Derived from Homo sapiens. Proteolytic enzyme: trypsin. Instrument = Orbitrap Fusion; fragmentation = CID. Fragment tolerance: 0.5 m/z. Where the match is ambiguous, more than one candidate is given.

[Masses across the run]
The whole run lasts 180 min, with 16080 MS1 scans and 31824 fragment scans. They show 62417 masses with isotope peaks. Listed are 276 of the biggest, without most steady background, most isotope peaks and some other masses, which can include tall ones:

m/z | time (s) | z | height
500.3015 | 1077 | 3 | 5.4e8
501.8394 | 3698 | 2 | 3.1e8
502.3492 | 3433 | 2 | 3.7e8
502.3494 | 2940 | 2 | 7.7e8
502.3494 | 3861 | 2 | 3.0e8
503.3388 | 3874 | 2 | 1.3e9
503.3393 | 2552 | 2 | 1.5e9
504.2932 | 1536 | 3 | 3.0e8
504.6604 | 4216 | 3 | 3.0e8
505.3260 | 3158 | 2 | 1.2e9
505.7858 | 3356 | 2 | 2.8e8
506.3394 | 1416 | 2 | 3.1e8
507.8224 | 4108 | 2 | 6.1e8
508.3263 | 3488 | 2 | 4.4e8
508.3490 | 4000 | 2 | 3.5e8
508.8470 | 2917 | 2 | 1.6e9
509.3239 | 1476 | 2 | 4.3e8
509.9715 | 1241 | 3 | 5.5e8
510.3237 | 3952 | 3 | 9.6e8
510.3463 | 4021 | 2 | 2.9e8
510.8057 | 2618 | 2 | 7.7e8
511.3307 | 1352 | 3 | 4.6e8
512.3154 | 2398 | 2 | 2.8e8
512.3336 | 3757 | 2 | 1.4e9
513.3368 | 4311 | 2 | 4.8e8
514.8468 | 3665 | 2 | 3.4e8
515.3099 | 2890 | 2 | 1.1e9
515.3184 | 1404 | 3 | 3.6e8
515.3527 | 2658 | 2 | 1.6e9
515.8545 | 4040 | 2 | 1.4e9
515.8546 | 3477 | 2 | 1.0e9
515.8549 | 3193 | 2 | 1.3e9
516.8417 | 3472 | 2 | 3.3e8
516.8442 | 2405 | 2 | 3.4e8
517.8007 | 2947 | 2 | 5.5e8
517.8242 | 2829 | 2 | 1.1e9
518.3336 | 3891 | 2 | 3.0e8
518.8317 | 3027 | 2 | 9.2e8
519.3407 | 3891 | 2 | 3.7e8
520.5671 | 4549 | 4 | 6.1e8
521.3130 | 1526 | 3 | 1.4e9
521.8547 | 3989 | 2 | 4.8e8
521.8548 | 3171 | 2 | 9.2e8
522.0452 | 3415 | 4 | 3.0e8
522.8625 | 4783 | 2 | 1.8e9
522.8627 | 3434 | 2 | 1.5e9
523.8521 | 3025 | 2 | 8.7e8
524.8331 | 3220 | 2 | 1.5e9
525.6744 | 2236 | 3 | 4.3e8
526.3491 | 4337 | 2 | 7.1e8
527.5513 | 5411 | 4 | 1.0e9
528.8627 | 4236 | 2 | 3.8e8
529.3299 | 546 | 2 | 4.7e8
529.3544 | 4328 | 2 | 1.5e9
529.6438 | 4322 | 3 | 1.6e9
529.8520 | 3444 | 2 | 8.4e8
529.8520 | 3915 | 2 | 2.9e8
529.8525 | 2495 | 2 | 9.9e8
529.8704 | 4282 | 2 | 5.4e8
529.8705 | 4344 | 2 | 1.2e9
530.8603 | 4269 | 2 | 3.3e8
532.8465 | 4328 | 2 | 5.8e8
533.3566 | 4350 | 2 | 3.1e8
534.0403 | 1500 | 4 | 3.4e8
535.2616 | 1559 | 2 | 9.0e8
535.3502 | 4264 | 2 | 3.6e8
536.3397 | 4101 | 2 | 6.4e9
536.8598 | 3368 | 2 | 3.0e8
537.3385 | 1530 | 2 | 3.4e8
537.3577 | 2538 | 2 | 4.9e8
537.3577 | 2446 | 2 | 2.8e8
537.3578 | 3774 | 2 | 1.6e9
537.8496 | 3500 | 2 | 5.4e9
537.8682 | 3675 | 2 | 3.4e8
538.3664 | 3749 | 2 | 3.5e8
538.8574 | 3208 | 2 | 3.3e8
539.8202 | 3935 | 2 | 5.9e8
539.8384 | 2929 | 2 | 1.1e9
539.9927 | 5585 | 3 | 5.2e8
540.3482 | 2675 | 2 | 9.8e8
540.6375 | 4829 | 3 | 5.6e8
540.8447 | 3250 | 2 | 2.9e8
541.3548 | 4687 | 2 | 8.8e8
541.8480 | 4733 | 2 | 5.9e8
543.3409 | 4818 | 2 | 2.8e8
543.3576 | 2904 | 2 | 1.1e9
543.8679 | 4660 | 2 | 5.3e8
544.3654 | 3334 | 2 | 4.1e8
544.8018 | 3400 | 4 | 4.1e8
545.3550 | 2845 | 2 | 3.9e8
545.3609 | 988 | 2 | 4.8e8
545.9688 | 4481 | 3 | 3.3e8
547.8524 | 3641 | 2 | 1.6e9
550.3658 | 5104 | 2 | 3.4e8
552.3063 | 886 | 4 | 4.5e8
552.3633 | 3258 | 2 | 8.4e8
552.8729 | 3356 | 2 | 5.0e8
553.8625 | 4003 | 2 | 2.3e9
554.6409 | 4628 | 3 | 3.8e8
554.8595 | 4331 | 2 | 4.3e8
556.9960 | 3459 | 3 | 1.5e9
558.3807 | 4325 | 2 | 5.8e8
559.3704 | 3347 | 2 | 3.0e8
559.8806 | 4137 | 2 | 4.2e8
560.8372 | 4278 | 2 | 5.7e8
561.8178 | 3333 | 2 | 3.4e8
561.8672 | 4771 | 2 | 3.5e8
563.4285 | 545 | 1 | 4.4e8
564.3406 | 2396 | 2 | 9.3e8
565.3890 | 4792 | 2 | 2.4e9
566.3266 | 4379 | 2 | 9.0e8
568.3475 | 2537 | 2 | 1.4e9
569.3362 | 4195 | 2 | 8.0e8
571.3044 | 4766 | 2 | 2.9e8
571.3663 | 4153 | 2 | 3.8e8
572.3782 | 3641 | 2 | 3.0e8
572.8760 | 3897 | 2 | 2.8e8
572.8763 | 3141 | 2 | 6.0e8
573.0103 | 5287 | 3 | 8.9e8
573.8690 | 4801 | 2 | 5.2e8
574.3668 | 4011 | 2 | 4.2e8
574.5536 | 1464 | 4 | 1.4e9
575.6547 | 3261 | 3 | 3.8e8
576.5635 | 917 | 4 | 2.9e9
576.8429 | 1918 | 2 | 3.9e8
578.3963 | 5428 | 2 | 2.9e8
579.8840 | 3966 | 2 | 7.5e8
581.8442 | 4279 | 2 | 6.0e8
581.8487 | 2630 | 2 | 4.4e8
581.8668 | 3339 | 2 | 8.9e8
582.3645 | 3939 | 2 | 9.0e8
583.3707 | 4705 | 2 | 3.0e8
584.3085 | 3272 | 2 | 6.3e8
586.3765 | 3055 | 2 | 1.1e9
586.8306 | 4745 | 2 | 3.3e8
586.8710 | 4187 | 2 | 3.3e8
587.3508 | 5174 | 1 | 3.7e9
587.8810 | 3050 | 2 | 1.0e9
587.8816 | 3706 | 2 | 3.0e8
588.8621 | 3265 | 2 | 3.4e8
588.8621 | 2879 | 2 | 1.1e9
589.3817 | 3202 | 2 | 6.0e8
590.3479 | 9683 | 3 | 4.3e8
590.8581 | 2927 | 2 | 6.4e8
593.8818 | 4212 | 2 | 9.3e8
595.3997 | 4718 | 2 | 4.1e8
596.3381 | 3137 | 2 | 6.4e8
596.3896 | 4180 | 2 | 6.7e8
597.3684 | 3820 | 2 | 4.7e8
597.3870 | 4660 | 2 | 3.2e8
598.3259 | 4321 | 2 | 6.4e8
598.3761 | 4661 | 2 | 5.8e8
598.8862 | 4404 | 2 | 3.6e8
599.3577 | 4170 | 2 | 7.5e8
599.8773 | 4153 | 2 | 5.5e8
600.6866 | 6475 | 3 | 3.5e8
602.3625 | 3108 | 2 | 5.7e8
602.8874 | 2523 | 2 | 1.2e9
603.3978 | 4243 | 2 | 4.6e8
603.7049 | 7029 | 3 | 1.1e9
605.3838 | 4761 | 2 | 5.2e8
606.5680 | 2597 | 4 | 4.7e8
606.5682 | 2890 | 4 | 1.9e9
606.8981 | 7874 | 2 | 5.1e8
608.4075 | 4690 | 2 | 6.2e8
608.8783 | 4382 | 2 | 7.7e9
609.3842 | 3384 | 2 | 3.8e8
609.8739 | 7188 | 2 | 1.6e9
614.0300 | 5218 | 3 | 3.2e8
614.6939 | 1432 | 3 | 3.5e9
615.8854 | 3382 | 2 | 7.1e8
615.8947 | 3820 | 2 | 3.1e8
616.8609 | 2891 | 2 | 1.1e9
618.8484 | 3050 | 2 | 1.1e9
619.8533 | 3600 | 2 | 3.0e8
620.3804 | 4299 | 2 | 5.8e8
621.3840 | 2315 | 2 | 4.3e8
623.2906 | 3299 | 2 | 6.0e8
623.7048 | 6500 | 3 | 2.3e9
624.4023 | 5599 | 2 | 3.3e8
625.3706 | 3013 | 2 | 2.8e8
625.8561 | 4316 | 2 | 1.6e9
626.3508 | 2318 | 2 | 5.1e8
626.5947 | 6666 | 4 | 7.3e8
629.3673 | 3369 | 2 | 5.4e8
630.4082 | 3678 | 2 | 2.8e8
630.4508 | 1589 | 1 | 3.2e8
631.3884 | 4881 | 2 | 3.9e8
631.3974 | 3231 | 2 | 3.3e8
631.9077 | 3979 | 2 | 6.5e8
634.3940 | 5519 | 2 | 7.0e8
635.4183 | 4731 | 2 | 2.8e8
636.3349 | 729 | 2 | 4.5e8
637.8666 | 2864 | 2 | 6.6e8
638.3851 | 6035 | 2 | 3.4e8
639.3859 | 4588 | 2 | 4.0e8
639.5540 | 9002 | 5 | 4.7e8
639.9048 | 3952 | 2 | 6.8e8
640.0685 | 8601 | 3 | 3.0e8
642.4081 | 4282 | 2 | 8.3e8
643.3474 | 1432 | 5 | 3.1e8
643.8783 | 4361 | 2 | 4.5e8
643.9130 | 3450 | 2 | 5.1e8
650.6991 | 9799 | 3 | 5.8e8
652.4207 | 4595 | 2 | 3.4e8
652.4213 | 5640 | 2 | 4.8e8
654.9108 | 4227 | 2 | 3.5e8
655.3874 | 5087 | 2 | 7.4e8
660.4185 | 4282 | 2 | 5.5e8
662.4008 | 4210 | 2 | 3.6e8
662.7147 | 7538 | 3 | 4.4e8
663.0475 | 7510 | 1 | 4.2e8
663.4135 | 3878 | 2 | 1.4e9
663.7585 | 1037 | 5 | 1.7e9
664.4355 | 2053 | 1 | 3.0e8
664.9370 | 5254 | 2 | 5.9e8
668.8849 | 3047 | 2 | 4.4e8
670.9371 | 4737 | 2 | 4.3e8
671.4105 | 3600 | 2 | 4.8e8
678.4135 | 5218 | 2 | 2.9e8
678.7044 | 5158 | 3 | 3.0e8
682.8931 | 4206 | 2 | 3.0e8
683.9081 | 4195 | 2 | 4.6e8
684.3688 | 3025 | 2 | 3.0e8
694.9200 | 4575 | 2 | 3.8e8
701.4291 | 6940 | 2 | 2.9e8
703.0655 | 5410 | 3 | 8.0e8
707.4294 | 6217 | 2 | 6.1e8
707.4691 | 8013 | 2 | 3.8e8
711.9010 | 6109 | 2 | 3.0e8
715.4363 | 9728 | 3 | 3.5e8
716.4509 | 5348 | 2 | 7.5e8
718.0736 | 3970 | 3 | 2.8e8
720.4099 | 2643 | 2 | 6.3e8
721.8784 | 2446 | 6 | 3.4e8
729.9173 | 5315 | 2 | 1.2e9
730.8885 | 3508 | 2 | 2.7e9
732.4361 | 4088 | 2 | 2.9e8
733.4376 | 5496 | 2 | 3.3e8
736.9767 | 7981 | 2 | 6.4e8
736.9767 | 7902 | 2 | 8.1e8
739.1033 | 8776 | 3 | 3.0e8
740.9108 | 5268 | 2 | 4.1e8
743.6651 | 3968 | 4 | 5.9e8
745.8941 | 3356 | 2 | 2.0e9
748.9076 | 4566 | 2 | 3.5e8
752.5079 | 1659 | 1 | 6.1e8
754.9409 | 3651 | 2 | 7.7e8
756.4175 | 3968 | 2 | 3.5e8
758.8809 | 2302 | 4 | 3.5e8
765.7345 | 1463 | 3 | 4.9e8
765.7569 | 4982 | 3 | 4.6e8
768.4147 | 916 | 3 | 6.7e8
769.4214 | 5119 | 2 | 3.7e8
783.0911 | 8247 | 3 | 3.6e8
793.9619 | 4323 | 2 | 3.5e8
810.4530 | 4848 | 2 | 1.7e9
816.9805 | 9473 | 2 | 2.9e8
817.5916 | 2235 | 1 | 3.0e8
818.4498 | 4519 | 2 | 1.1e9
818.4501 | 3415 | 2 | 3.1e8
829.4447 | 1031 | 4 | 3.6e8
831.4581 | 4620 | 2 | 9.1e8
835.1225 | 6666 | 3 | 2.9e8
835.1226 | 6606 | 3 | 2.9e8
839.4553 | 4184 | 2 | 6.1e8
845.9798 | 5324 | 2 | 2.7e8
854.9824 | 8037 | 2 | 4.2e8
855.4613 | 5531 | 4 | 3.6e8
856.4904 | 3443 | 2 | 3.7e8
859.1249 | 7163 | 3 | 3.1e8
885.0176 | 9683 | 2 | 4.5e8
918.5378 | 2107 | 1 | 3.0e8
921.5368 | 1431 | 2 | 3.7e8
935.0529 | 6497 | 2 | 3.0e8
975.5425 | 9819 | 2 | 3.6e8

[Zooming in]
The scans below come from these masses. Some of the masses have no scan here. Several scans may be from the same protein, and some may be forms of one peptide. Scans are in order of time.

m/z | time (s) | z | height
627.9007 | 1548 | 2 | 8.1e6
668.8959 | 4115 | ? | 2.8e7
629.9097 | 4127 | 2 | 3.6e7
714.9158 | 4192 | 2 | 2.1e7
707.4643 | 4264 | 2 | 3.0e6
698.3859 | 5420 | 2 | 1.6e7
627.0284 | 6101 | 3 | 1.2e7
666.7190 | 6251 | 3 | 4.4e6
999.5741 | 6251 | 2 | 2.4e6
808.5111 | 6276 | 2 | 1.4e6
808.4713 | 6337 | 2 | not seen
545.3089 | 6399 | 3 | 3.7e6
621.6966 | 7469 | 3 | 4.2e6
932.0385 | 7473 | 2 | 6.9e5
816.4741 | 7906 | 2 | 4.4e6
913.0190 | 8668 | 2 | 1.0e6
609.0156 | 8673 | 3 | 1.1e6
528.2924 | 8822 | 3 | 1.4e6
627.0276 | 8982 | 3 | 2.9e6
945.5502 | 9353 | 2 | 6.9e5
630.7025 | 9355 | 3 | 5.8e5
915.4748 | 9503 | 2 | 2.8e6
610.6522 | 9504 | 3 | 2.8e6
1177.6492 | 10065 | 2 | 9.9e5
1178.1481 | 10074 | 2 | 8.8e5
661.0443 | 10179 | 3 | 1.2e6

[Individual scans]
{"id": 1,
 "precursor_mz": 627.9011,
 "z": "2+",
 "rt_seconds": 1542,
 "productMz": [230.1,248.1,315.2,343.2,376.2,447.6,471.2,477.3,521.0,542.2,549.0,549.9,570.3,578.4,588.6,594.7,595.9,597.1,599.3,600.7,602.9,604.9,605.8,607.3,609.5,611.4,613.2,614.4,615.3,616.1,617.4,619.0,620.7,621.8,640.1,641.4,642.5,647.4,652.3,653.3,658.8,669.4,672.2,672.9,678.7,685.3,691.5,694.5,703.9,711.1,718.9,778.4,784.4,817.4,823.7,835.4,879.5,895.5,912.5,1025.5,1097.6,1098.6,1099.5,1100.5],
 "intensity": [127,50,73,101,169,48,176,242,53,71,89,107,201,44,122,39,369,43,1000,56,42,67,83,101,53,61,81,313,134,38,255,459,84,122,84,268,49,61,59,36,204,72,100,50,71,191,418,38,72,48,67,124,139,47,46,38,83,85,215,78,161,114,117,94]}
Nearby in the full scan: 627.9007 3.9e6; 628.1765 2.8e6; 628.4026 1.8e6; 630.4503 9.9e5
Putative IDs:
  (tmt)-LQVAHTK(tmt) (confidence 99%)
Marked peaks:
ion	m/z
y1	376.2
y2	477.3
y3	614.4
y4	685.3
y5	784.4
y6	912.5
b1	343.2
b2	471.2
b3	570.3
b4	641.4
b5	778.4
b6	879.5
y6-NH3	895.5
a1	315.2
precursor-H2O++	619.0
y3 13C	615.3
b4 13C	642.5

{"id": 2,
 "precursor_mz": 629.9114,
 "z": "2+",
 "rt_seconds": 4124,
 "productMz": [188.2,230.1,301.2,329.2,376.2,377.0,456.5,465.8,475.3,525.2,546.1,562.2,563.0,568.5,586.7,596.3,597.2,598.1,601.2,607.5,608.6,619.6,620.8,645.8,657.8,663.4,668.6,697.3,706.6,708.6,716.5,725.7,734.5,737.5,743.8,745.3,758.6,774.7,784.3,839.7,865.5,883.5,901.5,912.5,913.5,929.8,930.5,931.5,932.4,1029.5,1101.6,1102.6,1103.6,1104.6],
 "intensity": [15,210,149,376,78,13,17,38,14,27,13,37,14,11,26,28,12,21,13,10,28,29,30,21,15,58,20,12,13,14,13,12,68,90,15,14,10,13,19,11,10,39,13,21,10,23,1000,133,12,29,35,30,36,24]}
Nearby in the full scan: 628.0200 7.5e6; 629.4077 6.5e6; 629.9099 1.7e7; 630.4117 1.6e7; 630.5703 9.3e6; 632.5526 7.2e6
Putative IDs:
  (tmt)-VPVATSVK(tmt) (confidence 99%)
Marked peaks:
ion	m/z
y1	376.2
y3	562.2
y4	663.4
y5	734.5
y7	930.5
y7++	465.8
b1	329.2
b3	525.2
b4	596.3
b7	883.5
y7-H2O	912.5
a1	301.2
precursor-H2O++	620.8
y1 13C	377.0
b4 13C	597.2
y7 13C	931.5

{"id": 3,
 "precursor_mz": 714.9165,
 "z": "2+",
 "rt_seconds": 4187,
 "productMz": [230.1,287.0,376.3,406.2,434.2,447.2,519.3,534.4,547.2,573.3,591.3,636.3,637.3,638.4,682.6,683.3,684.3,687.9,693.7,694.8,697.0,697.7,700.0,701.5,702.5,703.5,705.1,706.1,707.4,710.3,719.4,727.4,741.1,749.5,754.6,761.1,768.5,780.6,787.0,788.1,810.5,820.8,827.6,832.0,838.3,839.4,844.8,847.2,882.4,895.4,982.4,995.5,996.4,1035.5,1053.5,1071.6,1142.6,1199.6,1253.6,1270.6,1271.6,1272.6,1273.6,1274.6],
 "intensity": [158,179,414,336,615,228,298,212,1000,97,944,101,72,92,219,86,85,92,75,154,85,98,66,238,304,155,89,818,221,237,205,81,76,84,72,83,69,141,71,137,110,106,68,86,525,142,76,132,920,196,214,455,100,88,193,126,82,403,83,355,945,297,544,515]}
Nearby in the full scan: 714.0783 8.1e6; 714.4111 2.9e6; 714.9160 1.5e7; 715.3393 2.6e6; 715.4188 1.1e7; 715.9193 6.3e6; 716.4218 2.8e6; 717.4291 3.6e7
Putative IDs:
  (tmt)-GFIYQGSAK(tmt) (confidence 99%)
Marked peaks:
ion	m/z
y1	376.3
y2	447.2
y3	534.4
y4	591.3
y5	719.4
y6	882.4
y7	995.5
y8	1142.6
b1	287.0
b2	434.2
b3	547.2
b4	710.3
b5	838.3
b6	895.4
b7	982.4
b8	1053.5
y4-H2O	573.3
b8-H2O	1035.5
a2	406.2
a3	519.3
precursor-H2O++	706.1
b5 13C	839.4
y7 13C	996.4

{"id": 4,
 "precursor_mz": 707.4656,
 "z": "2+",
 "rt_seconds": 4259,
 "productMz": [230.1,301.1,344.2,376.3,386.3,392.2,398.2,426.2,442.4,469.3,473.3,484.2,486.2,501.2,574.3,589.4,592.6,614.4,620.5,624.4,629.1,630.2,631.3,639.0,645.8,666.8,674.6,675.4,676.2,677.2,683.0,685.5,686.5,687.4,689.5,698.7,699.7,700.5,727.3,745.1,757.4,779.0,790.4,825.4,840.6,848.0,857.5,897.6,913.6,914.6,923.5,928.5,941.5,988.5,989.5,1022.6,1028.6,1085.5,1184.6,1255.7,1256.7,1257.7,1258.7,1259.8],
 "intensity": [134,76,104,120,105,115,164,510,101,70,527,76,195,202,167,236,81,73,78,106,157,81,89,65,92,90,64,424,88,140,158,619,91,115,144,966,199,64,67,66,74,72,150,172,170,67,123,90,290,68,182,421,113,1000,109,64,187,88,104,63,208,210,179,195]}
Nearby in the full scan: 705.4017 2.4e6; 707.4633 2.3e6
Putative IDs:
  (tmt)-RDLILTPK(tmt) (confidence 50%)
  (tmt)-RDLLLTPK(tmt) (confidence 50%)
Marked peaks (top candidate):
ion	m/z
y1	376.3
y3	574.3
y4	687.4
y4++	344.2
y6	913.6
y7	1028.6
b1	386.3
b2	501.2
b3	614.4
b5	840.6
b6	941.5
b2-NH3	484.2
b6-H2O	923.5
y2 or a2	473.3
precursor-H2O++	698.7
y6 13C	914.6

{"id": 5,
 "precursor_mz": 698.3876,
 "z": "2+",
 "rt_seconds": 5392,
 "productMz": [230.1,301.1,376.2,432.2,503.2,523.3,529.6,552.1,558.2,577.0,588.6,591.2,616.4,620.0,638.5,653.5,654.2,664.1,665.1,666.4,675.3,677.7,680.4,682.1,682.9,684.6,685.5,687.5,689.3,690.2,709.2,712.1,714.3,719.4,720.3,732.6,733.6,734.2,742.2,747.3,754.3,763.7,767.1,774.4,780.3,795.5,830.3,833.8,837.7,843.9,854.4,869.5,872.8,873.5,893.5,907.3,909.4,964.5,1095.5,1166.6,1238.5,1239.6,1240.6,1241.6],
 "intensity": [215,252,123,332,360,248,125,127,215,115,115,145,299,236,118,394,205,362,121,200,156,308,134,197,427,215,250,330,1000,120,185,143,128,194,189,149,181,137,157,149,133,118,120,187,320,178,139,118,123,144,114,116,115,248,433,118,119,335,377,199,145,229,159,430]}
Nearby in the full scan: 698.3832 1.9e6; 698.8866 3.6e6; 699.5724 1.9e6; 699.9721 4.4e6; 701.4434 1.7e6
Putative IDs:
  (tmt)-AMAIASLNGYR (confidence 99%)
Marked peaks:
ion	m/z
y6	709.2
y7	780.3
y8	893.5
y9	964.5
y10	1095.5
b1	301.1
b2	432.2
b3	503.2
b4	616.4
b5	687.5
b6	774.4
b7-H2O	869.5
precursor-H2O++	689.3

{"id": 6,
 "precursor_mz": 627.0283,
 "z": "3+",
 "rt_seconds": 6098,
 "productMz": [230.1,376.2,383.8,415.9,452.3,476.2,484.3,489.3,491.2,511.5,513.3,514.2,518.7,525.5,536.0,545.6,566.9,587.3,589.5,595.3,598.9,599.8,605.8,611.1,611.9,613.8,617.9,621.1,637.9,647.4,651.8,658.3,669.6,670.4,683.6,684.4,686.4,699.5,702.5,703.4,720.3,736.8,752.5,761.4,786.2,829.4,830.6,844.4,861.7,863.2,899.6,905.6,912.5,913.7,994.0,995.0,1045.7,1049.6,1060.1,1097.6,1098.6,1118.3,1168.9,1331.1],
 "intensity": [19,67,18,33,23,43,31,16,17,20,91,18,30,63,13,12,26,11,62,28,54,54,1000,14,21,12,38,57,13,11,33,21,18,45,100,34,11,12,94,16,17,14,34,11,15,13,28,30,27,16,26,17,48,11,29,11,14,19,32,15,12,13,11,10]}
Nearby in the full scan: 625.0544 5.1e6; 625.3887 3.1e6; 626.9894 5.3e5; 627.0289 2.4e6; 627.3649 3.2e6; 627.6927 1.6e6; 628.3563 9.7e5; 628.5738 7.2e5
Putative IDs:
  (tmt)-MDLLPLHM(ox)GLHK(tmt) (confidence 99%)
Marked peaks:
ion	m/z
y1	376.2
y2	513.3
y4	683.6
y5	830.6
y5++	415.9
y6++	484.3
b2	476.2
b6	912.5
b7++	525.5
b8++	598.9
b11++	752.5
b4 or y10++	702.5
precursor-H2O+++	621.1
y2 13C	514.2
b6 13C	913.7

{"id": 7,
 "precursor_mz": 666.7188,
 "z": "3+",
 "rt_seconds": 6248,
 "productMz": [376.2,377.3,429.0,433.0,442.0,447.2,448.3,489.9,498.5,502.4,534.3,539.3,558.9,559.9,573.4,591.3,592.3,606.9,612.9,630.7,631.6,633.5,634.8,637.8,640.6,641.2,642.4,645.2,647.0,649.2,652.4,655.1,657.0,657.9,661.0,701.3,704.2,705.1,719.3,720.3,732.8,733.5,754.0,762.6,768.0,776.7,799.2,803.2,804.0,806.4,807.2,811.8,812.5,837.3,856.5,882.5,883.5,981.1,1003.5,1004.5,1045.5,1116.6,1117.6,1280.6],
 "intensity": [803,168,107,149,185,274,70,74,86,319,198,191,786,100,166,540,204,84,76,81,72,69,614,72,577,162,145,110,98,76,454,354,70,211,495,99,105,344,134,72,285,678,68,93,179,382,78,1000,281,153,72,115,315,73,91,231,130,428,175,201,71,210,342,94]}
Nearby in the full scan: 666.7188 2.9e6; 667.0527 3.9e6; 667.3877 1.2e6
Compared with scan 3, this peptide measures about 569.32 Da heavier. The peaks in common include that scan's y1, y2, y3, y4, y5 and y6. Shifted by that mass: scan 3's b1 to 856.5 (b6 here), b2 to 1003.5 (b7 here), b3 to 1116.6 (b8 here).
Putative IDs:
  (tmt)-VLTQQGFIYQGSAK(tmt) (confidence 99%)
Marked peaks:
ion	m/z
y1	376.2
y2	447.2
y3	534.3
y4	591.3
y5	719.3
y6	882.5
y6++	442.0
y7++	498.5
b6	856.5
b7	1003.5
b7++	502.4
b8	1116.6
b8++	558.9
b9++	640.6
b10++	704.2
b11++	732.8
b12++	776.7
b13++	811.8
y4-H2O	573.4
y5-H2O	701.3
precursor-H2O+++	661.0
y1 13C	377.3
y2 13C	448.3
y4 13C	592.3
y5 13C	720.3
y6 13C	883.5

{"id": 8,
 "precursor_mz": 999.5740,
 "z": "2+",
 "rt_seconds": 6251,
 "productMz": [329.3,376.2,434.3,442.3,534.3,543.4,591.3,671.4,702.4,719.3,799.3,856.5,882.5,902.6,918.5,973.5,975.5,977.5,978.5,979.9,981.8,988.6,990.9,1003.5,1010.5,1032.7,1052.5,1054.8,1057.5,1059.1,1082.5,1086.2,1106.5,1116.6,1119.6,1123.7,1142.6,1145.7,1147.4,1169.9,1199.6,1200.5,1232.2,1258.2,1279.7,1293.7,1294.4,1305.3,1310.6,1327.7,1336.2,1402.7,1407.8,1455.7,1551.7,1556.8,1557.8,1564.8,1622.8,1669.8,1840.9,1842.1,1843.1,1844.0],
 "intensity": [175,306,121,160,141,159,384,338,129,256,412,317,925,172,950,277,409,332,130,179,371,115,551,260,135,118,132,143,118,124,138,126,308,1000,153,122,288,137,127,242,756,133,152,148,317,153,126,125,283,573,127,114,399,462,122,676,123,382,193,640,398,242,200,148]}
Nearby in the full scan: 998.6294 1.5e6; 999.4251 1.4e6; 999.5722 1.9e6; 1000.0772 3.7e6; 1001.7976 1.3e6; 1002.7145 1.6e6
The same neutral mass as scan 7, in a different charge state and at about the same time. Shared peaks include that scan's b6, b7, b8, y1, y3, y4, y5 and y6.
Putative IDs:
  (tmt)-VLTQQGFIYQGSAK(tmt) (confidence 99%)
Marked peaks:
ion	m/z
y1	376.2
y3	534.3
y4	591.3
y5	719.3
y6	882.5
y8	1142.6
y9	1199.6
y10	1327.7
y11	1455.7
y12	1556.8
y13	1669.8
b1	329.3
b2	442.3
b3	543.4
b4	671.4
b5	799.3
b6	856.5
b7	1003.5
b8	1116.6
b9	1279.7
b10	1407.8
b12	1551.7
b13	1622.8
y5-NH3	702.4
y10-NH3	1310.6
precursor-H2O++	990.9
y9 13C	1200.5
y12 13C	1557.8

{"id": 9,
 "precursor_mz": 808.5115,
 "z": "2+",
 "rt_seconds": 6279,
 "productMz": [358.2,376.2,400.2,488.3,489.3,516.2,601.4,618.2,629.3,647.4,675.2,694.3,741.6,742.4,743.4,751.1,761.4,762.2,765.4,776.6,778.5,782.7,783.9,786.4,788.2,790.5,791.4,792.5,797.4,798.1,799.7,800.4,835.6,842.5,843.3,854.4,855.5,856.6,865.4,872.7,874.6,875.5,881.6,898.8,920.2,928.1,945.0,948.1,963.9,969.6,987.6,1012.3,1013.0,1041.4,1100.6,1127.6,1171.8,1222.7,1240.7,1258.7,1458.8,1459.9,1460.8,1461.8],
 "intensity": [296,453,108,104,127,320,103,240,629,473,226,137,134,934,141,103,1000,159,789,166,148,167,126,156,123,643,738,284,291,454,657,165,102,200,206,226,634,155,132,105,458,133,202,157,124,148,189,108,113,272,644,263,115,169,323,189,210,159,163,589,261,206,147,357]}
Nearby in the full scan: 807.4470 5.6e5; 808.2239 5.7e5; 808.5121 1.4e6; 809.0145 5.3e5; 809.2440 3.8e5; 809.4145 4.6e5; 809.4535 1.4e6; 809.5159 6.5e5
Putative IDs:
  (tmt)-QSALLINGTLK(tmt) (confidence 99%)
Marked peaks:
ion	m/z
y1	376.2
y2	489.3
y4	647.4
y5	761.4
y6	874.6
y7	987.6
y8	1100.6
y9	1171.8
y10	1258.7
b1	358.2
b3	516.2
b4	629.3
b5	742.4
b6	855.5
b9	1127.6
b10	1240.7
b10-H2O	1222.7
a3	488.3
a4	601.4
b7 or y7-H2O	969.6
precursor-H2O++	799.7
b5 13C	743.4
y6 13C	875.5

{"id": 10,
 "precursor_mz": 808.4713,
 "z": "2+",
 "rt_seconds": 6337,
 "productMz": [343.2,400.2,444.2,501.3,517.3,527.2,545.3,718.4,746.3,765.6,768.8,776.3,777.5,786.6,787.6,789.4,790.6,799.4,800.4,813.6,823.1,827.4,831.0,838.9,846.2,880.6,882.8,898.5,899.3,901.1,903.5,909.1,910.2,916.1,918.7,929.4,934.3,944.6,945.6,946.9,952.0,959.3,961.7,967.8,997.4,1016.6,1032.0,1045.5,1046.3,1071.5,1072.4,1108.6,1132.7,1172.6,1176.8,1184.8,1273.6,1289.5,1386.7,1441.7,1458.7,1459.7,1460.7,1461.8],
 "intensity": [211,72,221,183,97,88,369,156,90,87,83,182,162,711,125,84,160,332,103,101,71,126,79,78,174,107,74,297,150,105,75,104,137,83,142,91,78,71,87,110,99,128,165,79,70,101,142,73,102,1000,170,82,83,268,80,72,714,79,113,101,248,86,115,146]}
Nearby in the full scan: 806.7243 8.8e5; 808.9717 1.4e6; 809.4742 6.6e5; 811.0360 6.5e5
Putative IDs:
  (tmt)-LTTPANAPIGLYR (confidence 99%)
Marked peaks:
ion	m/z
y6	718.4
y7	789.4
y8	903.5
y10	1071.5
y11	1172.6
y12	1273.6
b1	343.2
b2	444.2
b3	545.3
b6	827.4
b7	898.5
b9	1108.6
b12	1441.7
b3-H2O	527.2
b7-H2O	880.6
a3	517.3
precursor-H2O++	799.4
y10 13C	1072.4

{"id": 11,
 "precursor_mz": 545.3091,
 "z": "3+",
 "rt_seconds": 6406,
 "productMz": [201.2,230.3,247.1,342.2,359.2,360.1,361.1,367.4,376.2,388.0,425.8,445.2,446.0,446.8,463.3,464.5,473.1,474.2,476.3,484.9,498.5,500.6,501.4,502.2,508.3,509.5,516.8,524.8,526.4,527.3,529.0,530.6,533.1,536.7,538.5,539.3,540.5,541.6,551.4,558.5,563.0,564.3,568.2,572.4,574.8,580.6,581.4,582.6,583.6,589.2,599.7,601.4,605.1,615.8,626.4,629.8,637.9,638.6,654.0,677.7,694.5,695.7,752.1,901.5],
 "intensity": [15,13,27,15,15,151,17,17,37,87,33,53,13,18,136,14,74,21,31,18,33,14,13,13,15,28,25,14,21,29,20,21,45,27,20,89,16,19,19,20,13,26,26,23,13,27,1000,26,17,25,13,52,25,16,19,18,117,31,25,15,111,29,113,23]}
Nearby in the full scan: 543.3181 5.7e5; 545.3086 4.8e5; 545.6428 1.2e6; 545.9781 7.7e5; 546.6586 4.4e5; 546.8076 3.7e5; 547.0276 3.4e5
Putative IDs:
  MDLLPLHMGLHK(tmt) (confidence 99%)
Marked peaks:
ion	m/z
y1	376.2
y8++	581.4
y8+++	388.0
y9++	637.9
y10++	694.5
y10+++	463.3
y11++	752.1
b2	247.1
b3	360.1
b4	473.1
precursor-H2O+++	539.3
b3 13C	361.1
b4 13C	474.2

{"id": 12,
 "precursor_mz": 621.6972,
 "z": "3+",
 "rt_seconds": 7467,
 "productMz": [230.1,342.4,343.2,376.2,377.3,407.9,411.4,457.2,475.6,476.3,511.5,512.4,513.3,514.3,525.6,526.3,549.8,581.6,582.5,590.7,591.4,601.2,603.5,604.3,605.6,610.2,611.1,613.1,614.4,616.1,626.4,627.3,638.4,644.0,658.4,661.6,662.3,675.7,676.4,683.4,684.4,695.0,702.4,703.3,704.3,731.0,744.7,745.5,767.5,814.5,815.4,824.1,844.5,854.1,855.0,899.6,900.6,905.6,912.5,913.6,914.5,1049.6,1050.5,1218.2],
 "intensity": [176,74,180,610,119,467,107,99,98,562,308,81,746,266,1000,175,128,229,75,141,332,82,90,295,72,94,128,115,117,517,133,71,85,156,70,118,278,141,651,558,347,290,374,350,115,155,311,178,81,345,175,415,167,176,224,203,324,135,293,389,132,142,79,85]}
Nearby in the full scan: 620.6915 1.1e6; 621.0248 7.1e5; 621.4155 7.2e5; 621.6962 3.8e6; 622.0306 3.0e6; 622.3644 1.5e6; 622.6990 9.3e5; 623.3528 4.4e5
Relative to scan 11, the neutral mass is about 229.16 Da heavier. Shared peaks include that scan's y1 and y8++. Shifted by that mass: that scan's b4 to 702.4.
Putative IDs:
  (tmt)-MDLLPLHMGLHK(tmt) (confidence 99%)
Marked peaks:
ion	m/z
y1	376.2
y2	513.3
y3	626.4
y4	683.4
y4++	342.4
y5	814.5
y5++	407.9
y6++	476.3
y8++	581.6
b4	702.4
b6	912.5
b6++	457.2
b7	1049.6
b7++	525.6
b10++	675.7
b11++	744.7
precursor-H2O+++	616.1
y1 13C	377.3
y2 13C	514.3
y3 13C	627.3
y5 13C	815.4
b7 13C	1050.5

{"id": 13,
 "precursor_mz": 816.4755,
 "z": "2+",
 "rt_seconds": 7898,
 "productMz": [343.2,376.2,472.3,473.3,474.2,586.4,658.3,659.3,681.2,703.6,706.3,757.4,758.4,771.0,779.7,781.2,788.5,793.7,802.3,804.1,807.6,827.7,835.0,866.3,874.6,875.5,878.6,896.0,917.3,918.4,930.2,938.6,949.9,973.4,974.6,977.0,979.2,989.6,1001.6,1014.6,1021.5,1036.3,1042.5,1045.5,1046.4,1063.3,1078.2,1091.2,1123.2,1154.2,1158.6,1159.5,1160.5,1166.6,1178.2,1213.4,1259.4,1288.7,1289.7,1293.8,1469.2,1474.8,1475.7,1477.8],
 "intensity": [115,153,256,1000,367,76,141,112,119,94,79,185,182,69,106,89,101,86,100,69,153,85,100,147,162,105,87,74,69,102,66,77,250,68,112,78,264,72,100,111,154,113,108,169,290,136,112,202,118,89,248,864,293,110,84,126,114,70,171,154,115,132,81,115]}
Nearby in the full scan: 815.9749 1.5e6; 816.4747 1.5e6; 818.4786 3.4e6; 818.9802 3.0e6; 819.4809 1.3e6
Putative IDs: no confident match

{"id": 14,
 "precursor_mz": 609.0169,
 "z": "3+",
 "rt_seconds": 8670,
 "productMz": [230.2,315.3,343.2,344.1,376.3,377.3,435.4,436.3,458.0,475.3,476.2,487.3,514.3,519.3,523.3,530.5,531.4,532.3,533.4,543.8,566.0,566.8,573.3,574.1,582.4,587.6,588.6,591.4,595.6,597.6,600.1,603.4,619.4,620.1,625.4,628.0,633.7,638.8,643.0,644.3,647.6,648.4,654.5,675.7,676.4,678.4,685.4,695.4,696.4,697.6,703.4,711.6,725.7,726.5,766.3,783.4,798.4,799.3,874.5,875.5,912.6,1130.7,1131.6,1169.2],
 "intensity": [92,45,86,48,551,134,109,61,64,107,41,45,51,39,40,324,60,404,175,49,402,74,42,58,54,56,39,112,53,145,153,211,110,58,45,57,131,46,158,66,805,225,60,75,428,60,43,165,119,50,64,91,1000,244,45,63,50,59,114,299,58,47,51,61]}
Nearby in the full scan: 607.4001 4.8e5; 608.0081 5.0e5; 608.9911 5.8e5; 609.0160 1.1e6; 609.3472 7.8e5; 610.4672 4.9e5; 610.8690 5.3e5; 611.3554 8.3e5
Putative IDs:
  (tmt)-LDNLLNM(ox)AYGVK(tmt) (confidence 99%)
Marked peaks:
ion	m/z
y1	376.3
y2	475.3
y3	532.3
y4	695.4
b1	343.2
b4	685.4
b5	798.4
b6	912.6
b7++	530.5
b8	1130.7
b8++	566.0
b9++	647.6
b11++	725.7
y4-NH3	678.4
a1	315.3
precursor-H2O+++	603.4
y1 13C	377.3
y2 13C	476.2
y3 13C	533.4

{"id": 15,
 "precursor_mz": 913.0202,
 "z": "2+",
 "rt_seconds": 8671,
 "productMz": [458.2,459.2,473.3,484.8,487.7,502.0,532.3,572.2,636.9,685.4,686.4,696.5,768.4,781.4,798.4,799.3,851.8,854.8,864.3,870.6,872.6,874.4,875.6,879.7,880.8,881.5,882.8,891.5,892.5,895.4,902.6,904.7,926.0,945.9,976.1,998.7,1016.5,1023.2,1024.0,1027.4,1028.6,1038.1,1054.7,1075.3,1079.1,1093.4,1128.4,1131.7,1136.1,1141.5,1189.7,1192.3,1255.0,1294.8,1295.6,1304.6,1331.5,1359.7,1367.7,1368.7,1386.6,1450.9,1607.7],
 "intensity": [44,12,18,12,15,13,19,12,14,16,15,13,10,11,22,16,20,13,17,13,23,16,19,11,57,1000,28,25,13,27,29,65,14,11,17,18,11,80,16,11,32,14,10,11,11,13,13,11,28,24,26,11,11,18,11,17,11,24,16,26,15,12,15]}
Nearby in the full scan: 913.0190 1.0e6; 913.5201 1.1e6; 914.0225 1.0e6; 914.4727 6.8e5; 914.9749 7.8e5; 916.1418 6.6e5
Putative IDs:
  (tmt)-LDNLLNM(ox)AYGVK(tmt) (confidence 90%)
Marked peaks:
ion	m/z
b5	798.4

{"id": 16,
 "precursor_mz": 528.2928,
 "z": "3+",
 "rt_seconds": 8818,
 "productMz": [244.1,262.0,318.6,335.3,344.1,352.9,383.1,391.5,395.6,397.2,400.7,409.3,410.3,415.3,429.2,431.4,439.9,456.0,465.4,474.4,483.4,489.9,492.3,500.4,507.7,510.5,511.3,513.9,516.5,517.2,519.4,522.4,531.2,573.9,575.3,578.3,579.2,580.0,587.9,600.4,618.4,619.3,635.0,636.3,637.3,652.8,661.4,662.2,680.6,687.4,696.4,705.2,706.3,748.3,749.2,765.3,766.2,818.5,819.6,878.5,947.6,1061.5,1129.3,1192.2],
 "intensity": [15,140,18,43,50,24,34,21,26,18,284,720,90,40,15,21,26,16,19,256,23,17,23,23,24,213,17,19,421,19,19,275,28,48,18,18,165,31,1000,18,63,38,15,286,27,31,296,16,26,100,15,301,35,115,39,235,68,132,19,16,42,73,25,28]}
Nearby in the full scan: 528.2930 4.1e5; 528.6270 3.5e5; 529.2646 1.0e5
Putative IDs:
  (tmt)-SLTSSLENIFSR (confidence 99%)
Marked peaks:
ion	m/z
y2	262.0
y3	409.3
y5	636.3
y6	765.3
y6++	383.1
y7	878.5
y7++	439.9
y8++	483.4
b6	818.5
b7	947.6
b8	1061.5
b9++	587.9
b10++	661.4
y6-NH3	748.3
b5-H2O	687.4
b6-H2O++	400.7
b7++ or y8-H2O++	474.4
b9-H2O++ or b9-NH3++	579.2
b11++ or b5	705.2
y3 13C	410.3
y5 13C	637.3
y6-NH3 13C	749.2
y6 13C	766.2
b6 13C	819.6

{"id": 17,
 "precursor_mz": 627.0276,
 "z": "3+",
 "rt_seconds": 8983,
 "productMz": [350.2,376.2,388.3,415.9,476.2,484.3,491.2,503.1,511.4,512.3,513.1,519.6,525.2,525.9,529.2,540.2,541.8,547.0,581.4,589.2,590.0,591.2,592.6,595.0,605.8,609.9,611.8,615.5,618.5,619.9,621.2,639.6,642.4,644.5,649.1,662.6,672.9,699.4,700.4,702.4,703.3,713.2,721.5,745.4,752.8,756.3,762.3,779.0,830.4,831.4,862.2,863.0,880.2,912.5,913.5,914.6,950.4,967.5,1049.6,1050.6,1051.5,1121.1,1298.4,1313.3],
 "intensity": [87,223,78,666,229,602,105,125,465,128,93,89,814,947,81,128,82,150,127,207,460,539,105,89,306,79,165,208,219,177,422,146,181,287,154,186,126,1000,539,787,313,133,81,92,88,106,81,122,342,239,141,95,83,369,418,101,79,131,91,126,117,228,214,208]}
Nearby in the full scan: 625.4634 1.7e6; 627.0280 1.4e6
Same precursor as scan 6, but 48 min later. A modification may sit on another residue here, which would move the fragments between the two sites. Recurring here: that scan's b2, b6, b7++, b11++, y1, y5, y5++ and y6++.
Putative IDs:
  (tmt)-MDLLPLHMGLH(ox)K(tmt) (confidence 75%)
Marked peaks:
ion	m/z
y1	376.2
y2	529.2
y3	642.4
y4	699.4
y4++	350.2
y5	830.4
y5++	415.9
y6	967.5
y6++	484.3
b2	476.2
b6	912.5
b7	1049.6
b7++	525.2
b8++	591.2
b11++	752.8
y2-H2O	511.4
y6-NH3	950.4
b3 or y8++	589.2
b4 or y10++	702.4
precursor-H2O+++	621.2
y4 13C	700.4

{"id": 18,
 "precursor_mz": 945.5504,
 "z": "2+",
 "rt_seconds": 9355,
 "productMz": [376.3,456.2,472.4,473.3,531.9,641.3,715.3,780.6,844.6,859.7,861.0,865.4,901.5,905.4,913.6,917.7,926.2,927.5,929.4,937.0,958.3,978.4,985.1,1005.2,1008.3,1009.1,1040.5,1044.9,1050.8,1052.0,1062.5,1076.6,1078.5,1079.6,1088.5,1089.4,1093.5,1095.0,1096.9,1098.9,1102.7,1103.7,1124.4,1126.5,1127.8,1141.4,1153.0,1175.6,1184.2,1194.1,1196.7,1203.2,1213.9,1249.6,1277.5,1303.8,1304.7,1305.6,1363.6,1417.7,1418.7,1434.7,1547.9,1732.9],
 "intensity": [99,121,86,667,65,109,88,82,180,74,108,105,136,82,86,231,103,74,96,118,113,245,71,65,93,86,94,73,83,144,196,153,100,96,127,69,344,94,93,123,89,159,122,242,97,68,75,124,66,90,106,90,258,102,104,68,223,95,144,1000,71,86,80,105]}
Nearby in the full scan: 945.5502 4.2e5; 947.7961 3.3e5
Putative IDs:
  (tmt)-LLANC(cam)FQVEIPK(tmt) (confidence 99%)
Marked peaks:
ion	m/z
y1	376.3
y2	473.3
y4	715.3
y8	1249.6
y9	1363.6
y10	1434.7
y11	1547.9
b4	641.3
b7	1076.6
b8	1175.6
b9	1304.7
b10	1417.7
b2 or y2-NH3	456.2
b9 13C	1305.6
b10 13C	1418.7

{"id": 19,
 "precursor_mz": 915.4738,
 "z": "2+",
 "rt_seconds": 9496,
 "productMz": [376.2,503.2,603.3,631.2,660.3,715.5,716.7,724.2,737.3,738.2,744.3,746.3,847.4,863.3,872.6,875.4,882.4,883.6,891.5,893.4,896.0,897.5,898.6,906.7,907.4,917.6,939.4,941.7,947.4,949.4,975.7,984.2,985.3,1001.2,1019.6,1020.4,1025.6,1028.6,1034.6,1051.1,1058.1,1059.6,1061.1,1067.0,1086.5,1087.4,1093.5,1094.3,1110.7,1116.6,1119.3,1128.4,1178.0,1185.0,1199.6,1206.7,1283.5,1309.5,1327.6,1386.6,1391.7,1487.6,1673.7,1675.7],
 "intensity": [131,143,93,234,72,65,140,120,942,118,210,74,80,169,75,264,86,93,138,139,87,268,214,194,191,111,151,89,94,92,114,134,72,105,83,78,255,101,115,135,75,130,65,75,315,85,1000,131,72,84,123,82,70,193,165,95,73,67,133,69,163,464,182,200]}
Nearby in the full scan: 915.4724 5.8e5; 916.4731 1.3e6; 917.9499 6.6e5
Putative IDs:
  (tmt)-LC(cam)QIFSDLNATYR (confidence 99%)
Marked peaks:
ion	m/z
y6	737.3
y8	939.4
y9	1086.5
y10	1199.6
y11	1327.6
y12	1487.6
b2	503.2
b3	631.2
b5	891.5
b7	1093.5
b8	1206.7
b10	1391.7
y11-H2O	1309.5
a3	603.3
b4 or y12++	744.3
precursor-H2O++	906.7
y6 13C	738.2
y9 13C	1087.4
b7 13C	1094.3

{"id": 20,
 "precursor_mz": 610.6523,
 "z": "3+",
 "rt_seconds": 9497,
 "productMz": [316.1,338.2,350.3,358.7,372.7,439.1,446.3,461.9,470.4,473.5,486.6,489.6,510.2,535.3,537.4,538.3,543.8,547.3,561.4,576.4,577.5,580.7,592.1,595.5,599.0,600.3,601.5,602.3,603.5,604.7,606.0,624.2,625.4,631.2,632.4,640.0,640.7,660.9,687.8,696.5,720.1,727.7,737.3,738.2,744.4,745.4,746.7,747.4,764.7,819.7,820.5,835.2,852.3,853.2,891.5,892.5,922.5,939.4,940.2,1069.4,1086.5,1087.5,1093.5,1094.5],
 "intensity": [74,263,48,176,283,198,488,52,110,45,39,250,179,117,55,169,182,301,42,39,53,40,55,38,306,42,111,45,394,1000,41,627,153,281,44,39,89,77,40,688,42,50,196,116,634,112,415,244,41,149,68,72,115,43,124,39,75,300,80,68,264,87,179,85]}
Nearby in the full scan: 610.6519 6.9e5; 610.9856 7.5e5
The same neutral mass as scan 19, at another charge and at about the same time. Recurring here: that scan's b3, b5, b7, y6, y8 and y9.
Putative IDs:
  (tmt)-LC(cam)QIFSDLNATYR (confidence 99%)
Marked peaks:
ion	m/z
y2	338.2
y3	439.1
y4	510.2
y5	624.2
y6	737.3
y7	852.3
y8	939.4
y8++	470.4
y9	1086.5
y9++	543.8
y10++	600.3
b3	631.2
b4++	372.7
b5	891.5
b5++	446.3
b6++	489.6
b7	1093.5
b7++	547.3
b8++	603.5
b9++	660.9
b10++	696.5
b11++	746.7
y9-NH3	1069.4
b7-H2O++	538.3
b4 or y12++	744.4
precursor-H2O+++	604.7
y5 13C	625.4
b3 13C	632.4
y6 13C	738.2
y7 13C	853.2
b5 13C	892.5
y8 13C	940.2
y9 13C	1087.5
b7 13C	1094.5

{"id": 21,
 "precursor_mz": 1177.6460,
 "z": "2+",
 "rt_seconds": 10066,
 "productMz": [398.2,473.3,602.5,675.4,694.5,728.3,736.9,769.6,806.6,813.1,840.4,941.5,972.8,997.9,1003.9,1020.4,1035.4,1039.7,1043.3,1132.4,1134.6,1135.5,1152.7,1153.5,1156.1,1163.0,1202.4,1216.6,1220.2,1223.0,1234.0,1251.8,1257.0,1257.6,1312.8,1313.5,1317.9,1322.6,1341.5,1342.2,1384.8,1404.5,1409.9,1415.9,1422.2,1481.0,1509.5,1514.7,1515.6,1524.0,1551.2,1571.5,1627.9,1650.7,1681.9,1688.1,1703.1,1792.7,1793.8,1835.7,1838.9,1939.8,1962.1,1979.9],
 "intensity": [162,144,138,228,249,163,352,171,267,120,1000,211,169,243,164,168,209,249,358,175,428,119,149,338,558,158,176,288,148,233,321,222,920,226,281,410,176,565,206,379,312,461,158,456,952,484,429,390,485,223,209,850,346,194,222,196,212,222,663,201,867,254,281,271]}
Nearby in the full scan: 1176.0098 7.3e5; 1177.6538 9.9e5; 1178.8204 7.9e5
Putative IDs:
  (tmt)-SVTPLLMAC(cam)NAYELSVK(tmt) (confidence 90%)
Marked peaks:
ion	m/z
y4	675.4
y8	1152.7
y9	1312.8
y11	1514.7
y12	1627.9
b6	840.4
b9	1202.4
b14	1792.7
b2-H2O	398.2
b16-NH3	1962.1

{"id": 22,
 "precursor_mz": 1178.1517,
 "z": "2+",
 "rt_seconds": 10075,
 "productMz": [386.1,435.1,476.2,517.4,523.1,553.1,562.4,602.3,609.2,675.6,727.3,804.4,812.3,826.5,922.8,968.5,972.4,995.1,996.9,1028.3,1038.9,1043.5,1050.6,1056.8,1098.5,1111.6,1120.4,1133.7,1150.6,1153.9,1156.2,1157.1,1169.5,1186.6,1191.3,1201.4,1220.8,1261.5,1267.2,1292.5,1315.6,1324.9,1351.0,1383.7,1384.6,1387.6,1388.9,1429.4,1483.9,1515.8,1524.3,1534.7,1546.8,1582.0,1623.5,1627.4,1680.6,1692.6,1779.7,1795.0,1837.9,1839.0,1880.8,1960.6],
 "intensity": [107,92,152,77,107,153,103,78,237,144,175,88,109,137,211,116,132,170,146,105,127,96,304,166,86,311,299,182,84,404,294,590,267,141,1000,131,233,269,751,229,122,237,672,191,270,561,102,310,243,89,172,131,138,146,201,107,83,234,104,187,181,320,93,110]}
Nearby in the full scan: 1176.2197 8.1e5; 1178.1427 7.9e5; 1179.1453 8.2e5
Putative IDs:
  (tmt)-SVTPLLMAC(cam)N(deam)AYELSVK(tmt) (confidence 55%)
  (tmt)-SVTPLLMAC(cam)NAYELSVK(tmt) at M+1 (confidence 5%)
Marked peaks (top candidate):
ion	m/z
y3	562.4
y4	675.6
y5	804.4
y8	1153.9
y10	1384.6
y11	1515.8
y14	1839.0
b3	517.4
b5	727.3
b11	1388.9
b13	1680.6
b15	1880.8
b12-NH3	1534.7
precursor-H2O++	1169.5

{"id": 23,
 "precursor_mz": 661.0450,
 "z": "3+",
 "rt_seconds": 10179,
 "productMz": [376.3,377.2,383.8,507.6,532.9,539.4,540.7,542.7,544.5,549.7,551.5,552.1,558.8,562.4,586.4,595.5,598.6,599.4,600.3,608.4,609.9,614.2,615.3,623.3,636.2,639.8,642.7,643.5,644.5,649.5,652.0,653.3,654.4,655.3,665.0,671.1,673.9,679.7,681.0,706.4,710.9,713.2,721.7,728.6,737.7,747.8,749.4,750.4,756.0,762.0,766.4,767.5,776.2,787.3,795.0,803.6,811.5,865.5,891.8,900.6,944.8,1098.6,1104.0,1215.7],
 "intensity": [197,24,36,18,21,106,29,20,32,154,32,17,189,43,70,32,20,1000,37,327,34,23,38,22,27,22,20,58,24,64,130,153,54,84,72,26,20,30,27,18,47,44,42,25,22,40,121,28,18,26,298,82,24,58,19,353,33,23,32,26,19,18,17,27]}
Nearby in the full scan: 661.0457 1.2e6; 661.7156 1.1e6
Putative IDs:
  (tmt)-QMNAIIDTVINYK(tmt) (confidence 99%)
Marked peaks:
ion	m/z
y1	376.3
y2	539.4
y3	653.3
y4	766.4
y5	865.5
b6	900.6
b8++	558.8
b9	1215.7
b9++	608.4
b10++	665.0
b12++	803.6
y4-NH3	749.4
b8-H2O++	549.7
b9-H2O++	599.4
precursor-H2O+++	655.3
y1 13C	377.2
y4-NH3 13C	750.4
y4 13C	767.5

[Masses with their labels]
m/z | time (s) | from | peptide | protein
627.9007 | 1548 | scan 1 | (tmt)-LQVAHTK(tmt) | TBC1D4
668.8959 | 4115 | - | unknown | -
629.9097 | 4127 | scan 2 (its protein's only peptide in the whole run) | (tmt)-VPVATSVK(tmt) | RAPGEF4 (rests on one peptide)
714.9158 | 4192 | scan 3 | (tmt)-GFIYQGSAK(tmt) | TGM2
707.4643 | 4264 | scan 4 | (tmt)-RDLILTPK(tmt) (I or L uncertain) | MYO1E (or a close relative)
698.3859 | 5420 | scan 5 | (tmt)-AMAIASLNGYR | ELAVL2 (or a close relative)
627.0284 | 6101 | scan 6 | (tmt)-MDLLPLHM(ox)GLHK(tmt) | TGM2
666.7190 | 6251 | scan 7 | (tmt)-VLTQQGFIYQGSAK(tmt) | TGM2
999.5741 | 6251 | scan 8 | (tmt)-VLTQQGFIYQGSAK(tmt) | TGM2
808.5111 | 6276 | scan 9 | (tmt)-QSALLINGTLK(tmt) | SMARCA2
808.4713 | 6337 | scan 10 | (tmt)-LTTPANAPIGLYR | TGM2
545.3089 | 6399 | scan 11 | MDLLPLHMGLHK(tmt) | TGM2
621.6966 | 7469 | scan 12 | (tmt)-MDLLPLHMGLHK(tmt) | TGM2
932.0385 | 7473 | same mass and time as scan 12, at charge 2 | (tmt)-MDLLPLHMGLHK(tmt) | TGM2
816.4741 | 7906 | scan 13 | unknown | -
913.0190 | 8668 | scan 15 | (tmt)-LDNLLNM(ox)AYGVK(tmt) | ELAVL2 (or a close relative)
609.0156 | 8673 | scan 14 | (tmt)-LDNLLNM(ox)AYGVK(tmt) | ELAVL2 (or a close relative)
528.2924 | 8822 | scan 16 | (tmt)-SLTSSLENIFSR | TBC1D4
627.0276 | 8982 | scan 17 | (tmt)-MDLLPLHMGLH(ox)K(tmt) (uncertain) | TGM2, if the peptide is right
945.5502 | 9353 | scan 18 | (tmt)-LLANC(cam)FQVEIPK(tmt) | AGO3
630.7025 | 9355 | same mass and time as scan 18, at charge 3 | (tmt)-LLANC(cam)FQVEIPK(tmt) | AGO3
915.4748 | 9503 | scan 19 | (tmt)-LC(cam)QIFSDLNATYR | U2SURP
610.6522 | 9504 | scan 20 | (tmt)-LC(cam)QIFSDLNATYR | U2SURP
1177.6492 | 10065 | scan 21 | (tmt)-SVTPLLMAC(cam)NAYELSVK(tmt) | SUGP2
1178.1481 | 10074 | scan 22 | (tmt)-SVTPLLMAC(cam)N(deam)AYELSVK(tmt) (uncertain) | SUGP2, if the peptide is right
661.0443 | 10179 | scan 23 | (tmt)-QMNAIIDTVINYK(tmt) | SMARCA2

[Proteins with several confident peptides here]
- Scans 1 and 16: 2 peptides of TBC1 domain family member 4 (TBC1D4, O60343). These scans cover residues 566-577 and 1220-1226 of its 1298 residues.
- Scans 3, 6, 7, 8, 10, 11 and 12: 4 peptides of Protein-glutamine gamma-glutamyltransferase 2 (TGM2, P21980). These scans cover residues 104-116, 160-173 and 652-663 of its 687 residues. Scan 17 may belong here too.
- Scans 5, 14 and 15: 2 peptides of ELAV-like protein 2 (ELAVL2, Q12926). These scans cover residues 239-250 and 331-341 of its 359 residues. Each could also come from a close relative.
- Scans 9 and 23: 2 peptides of SWI/SNF-related matrix-associated actin-dependent regulator of chromatin subfamily A member 2 (SMARCA2, P51531). These scans cover residues 715-725 and 1386-1398 of its 1590 residues.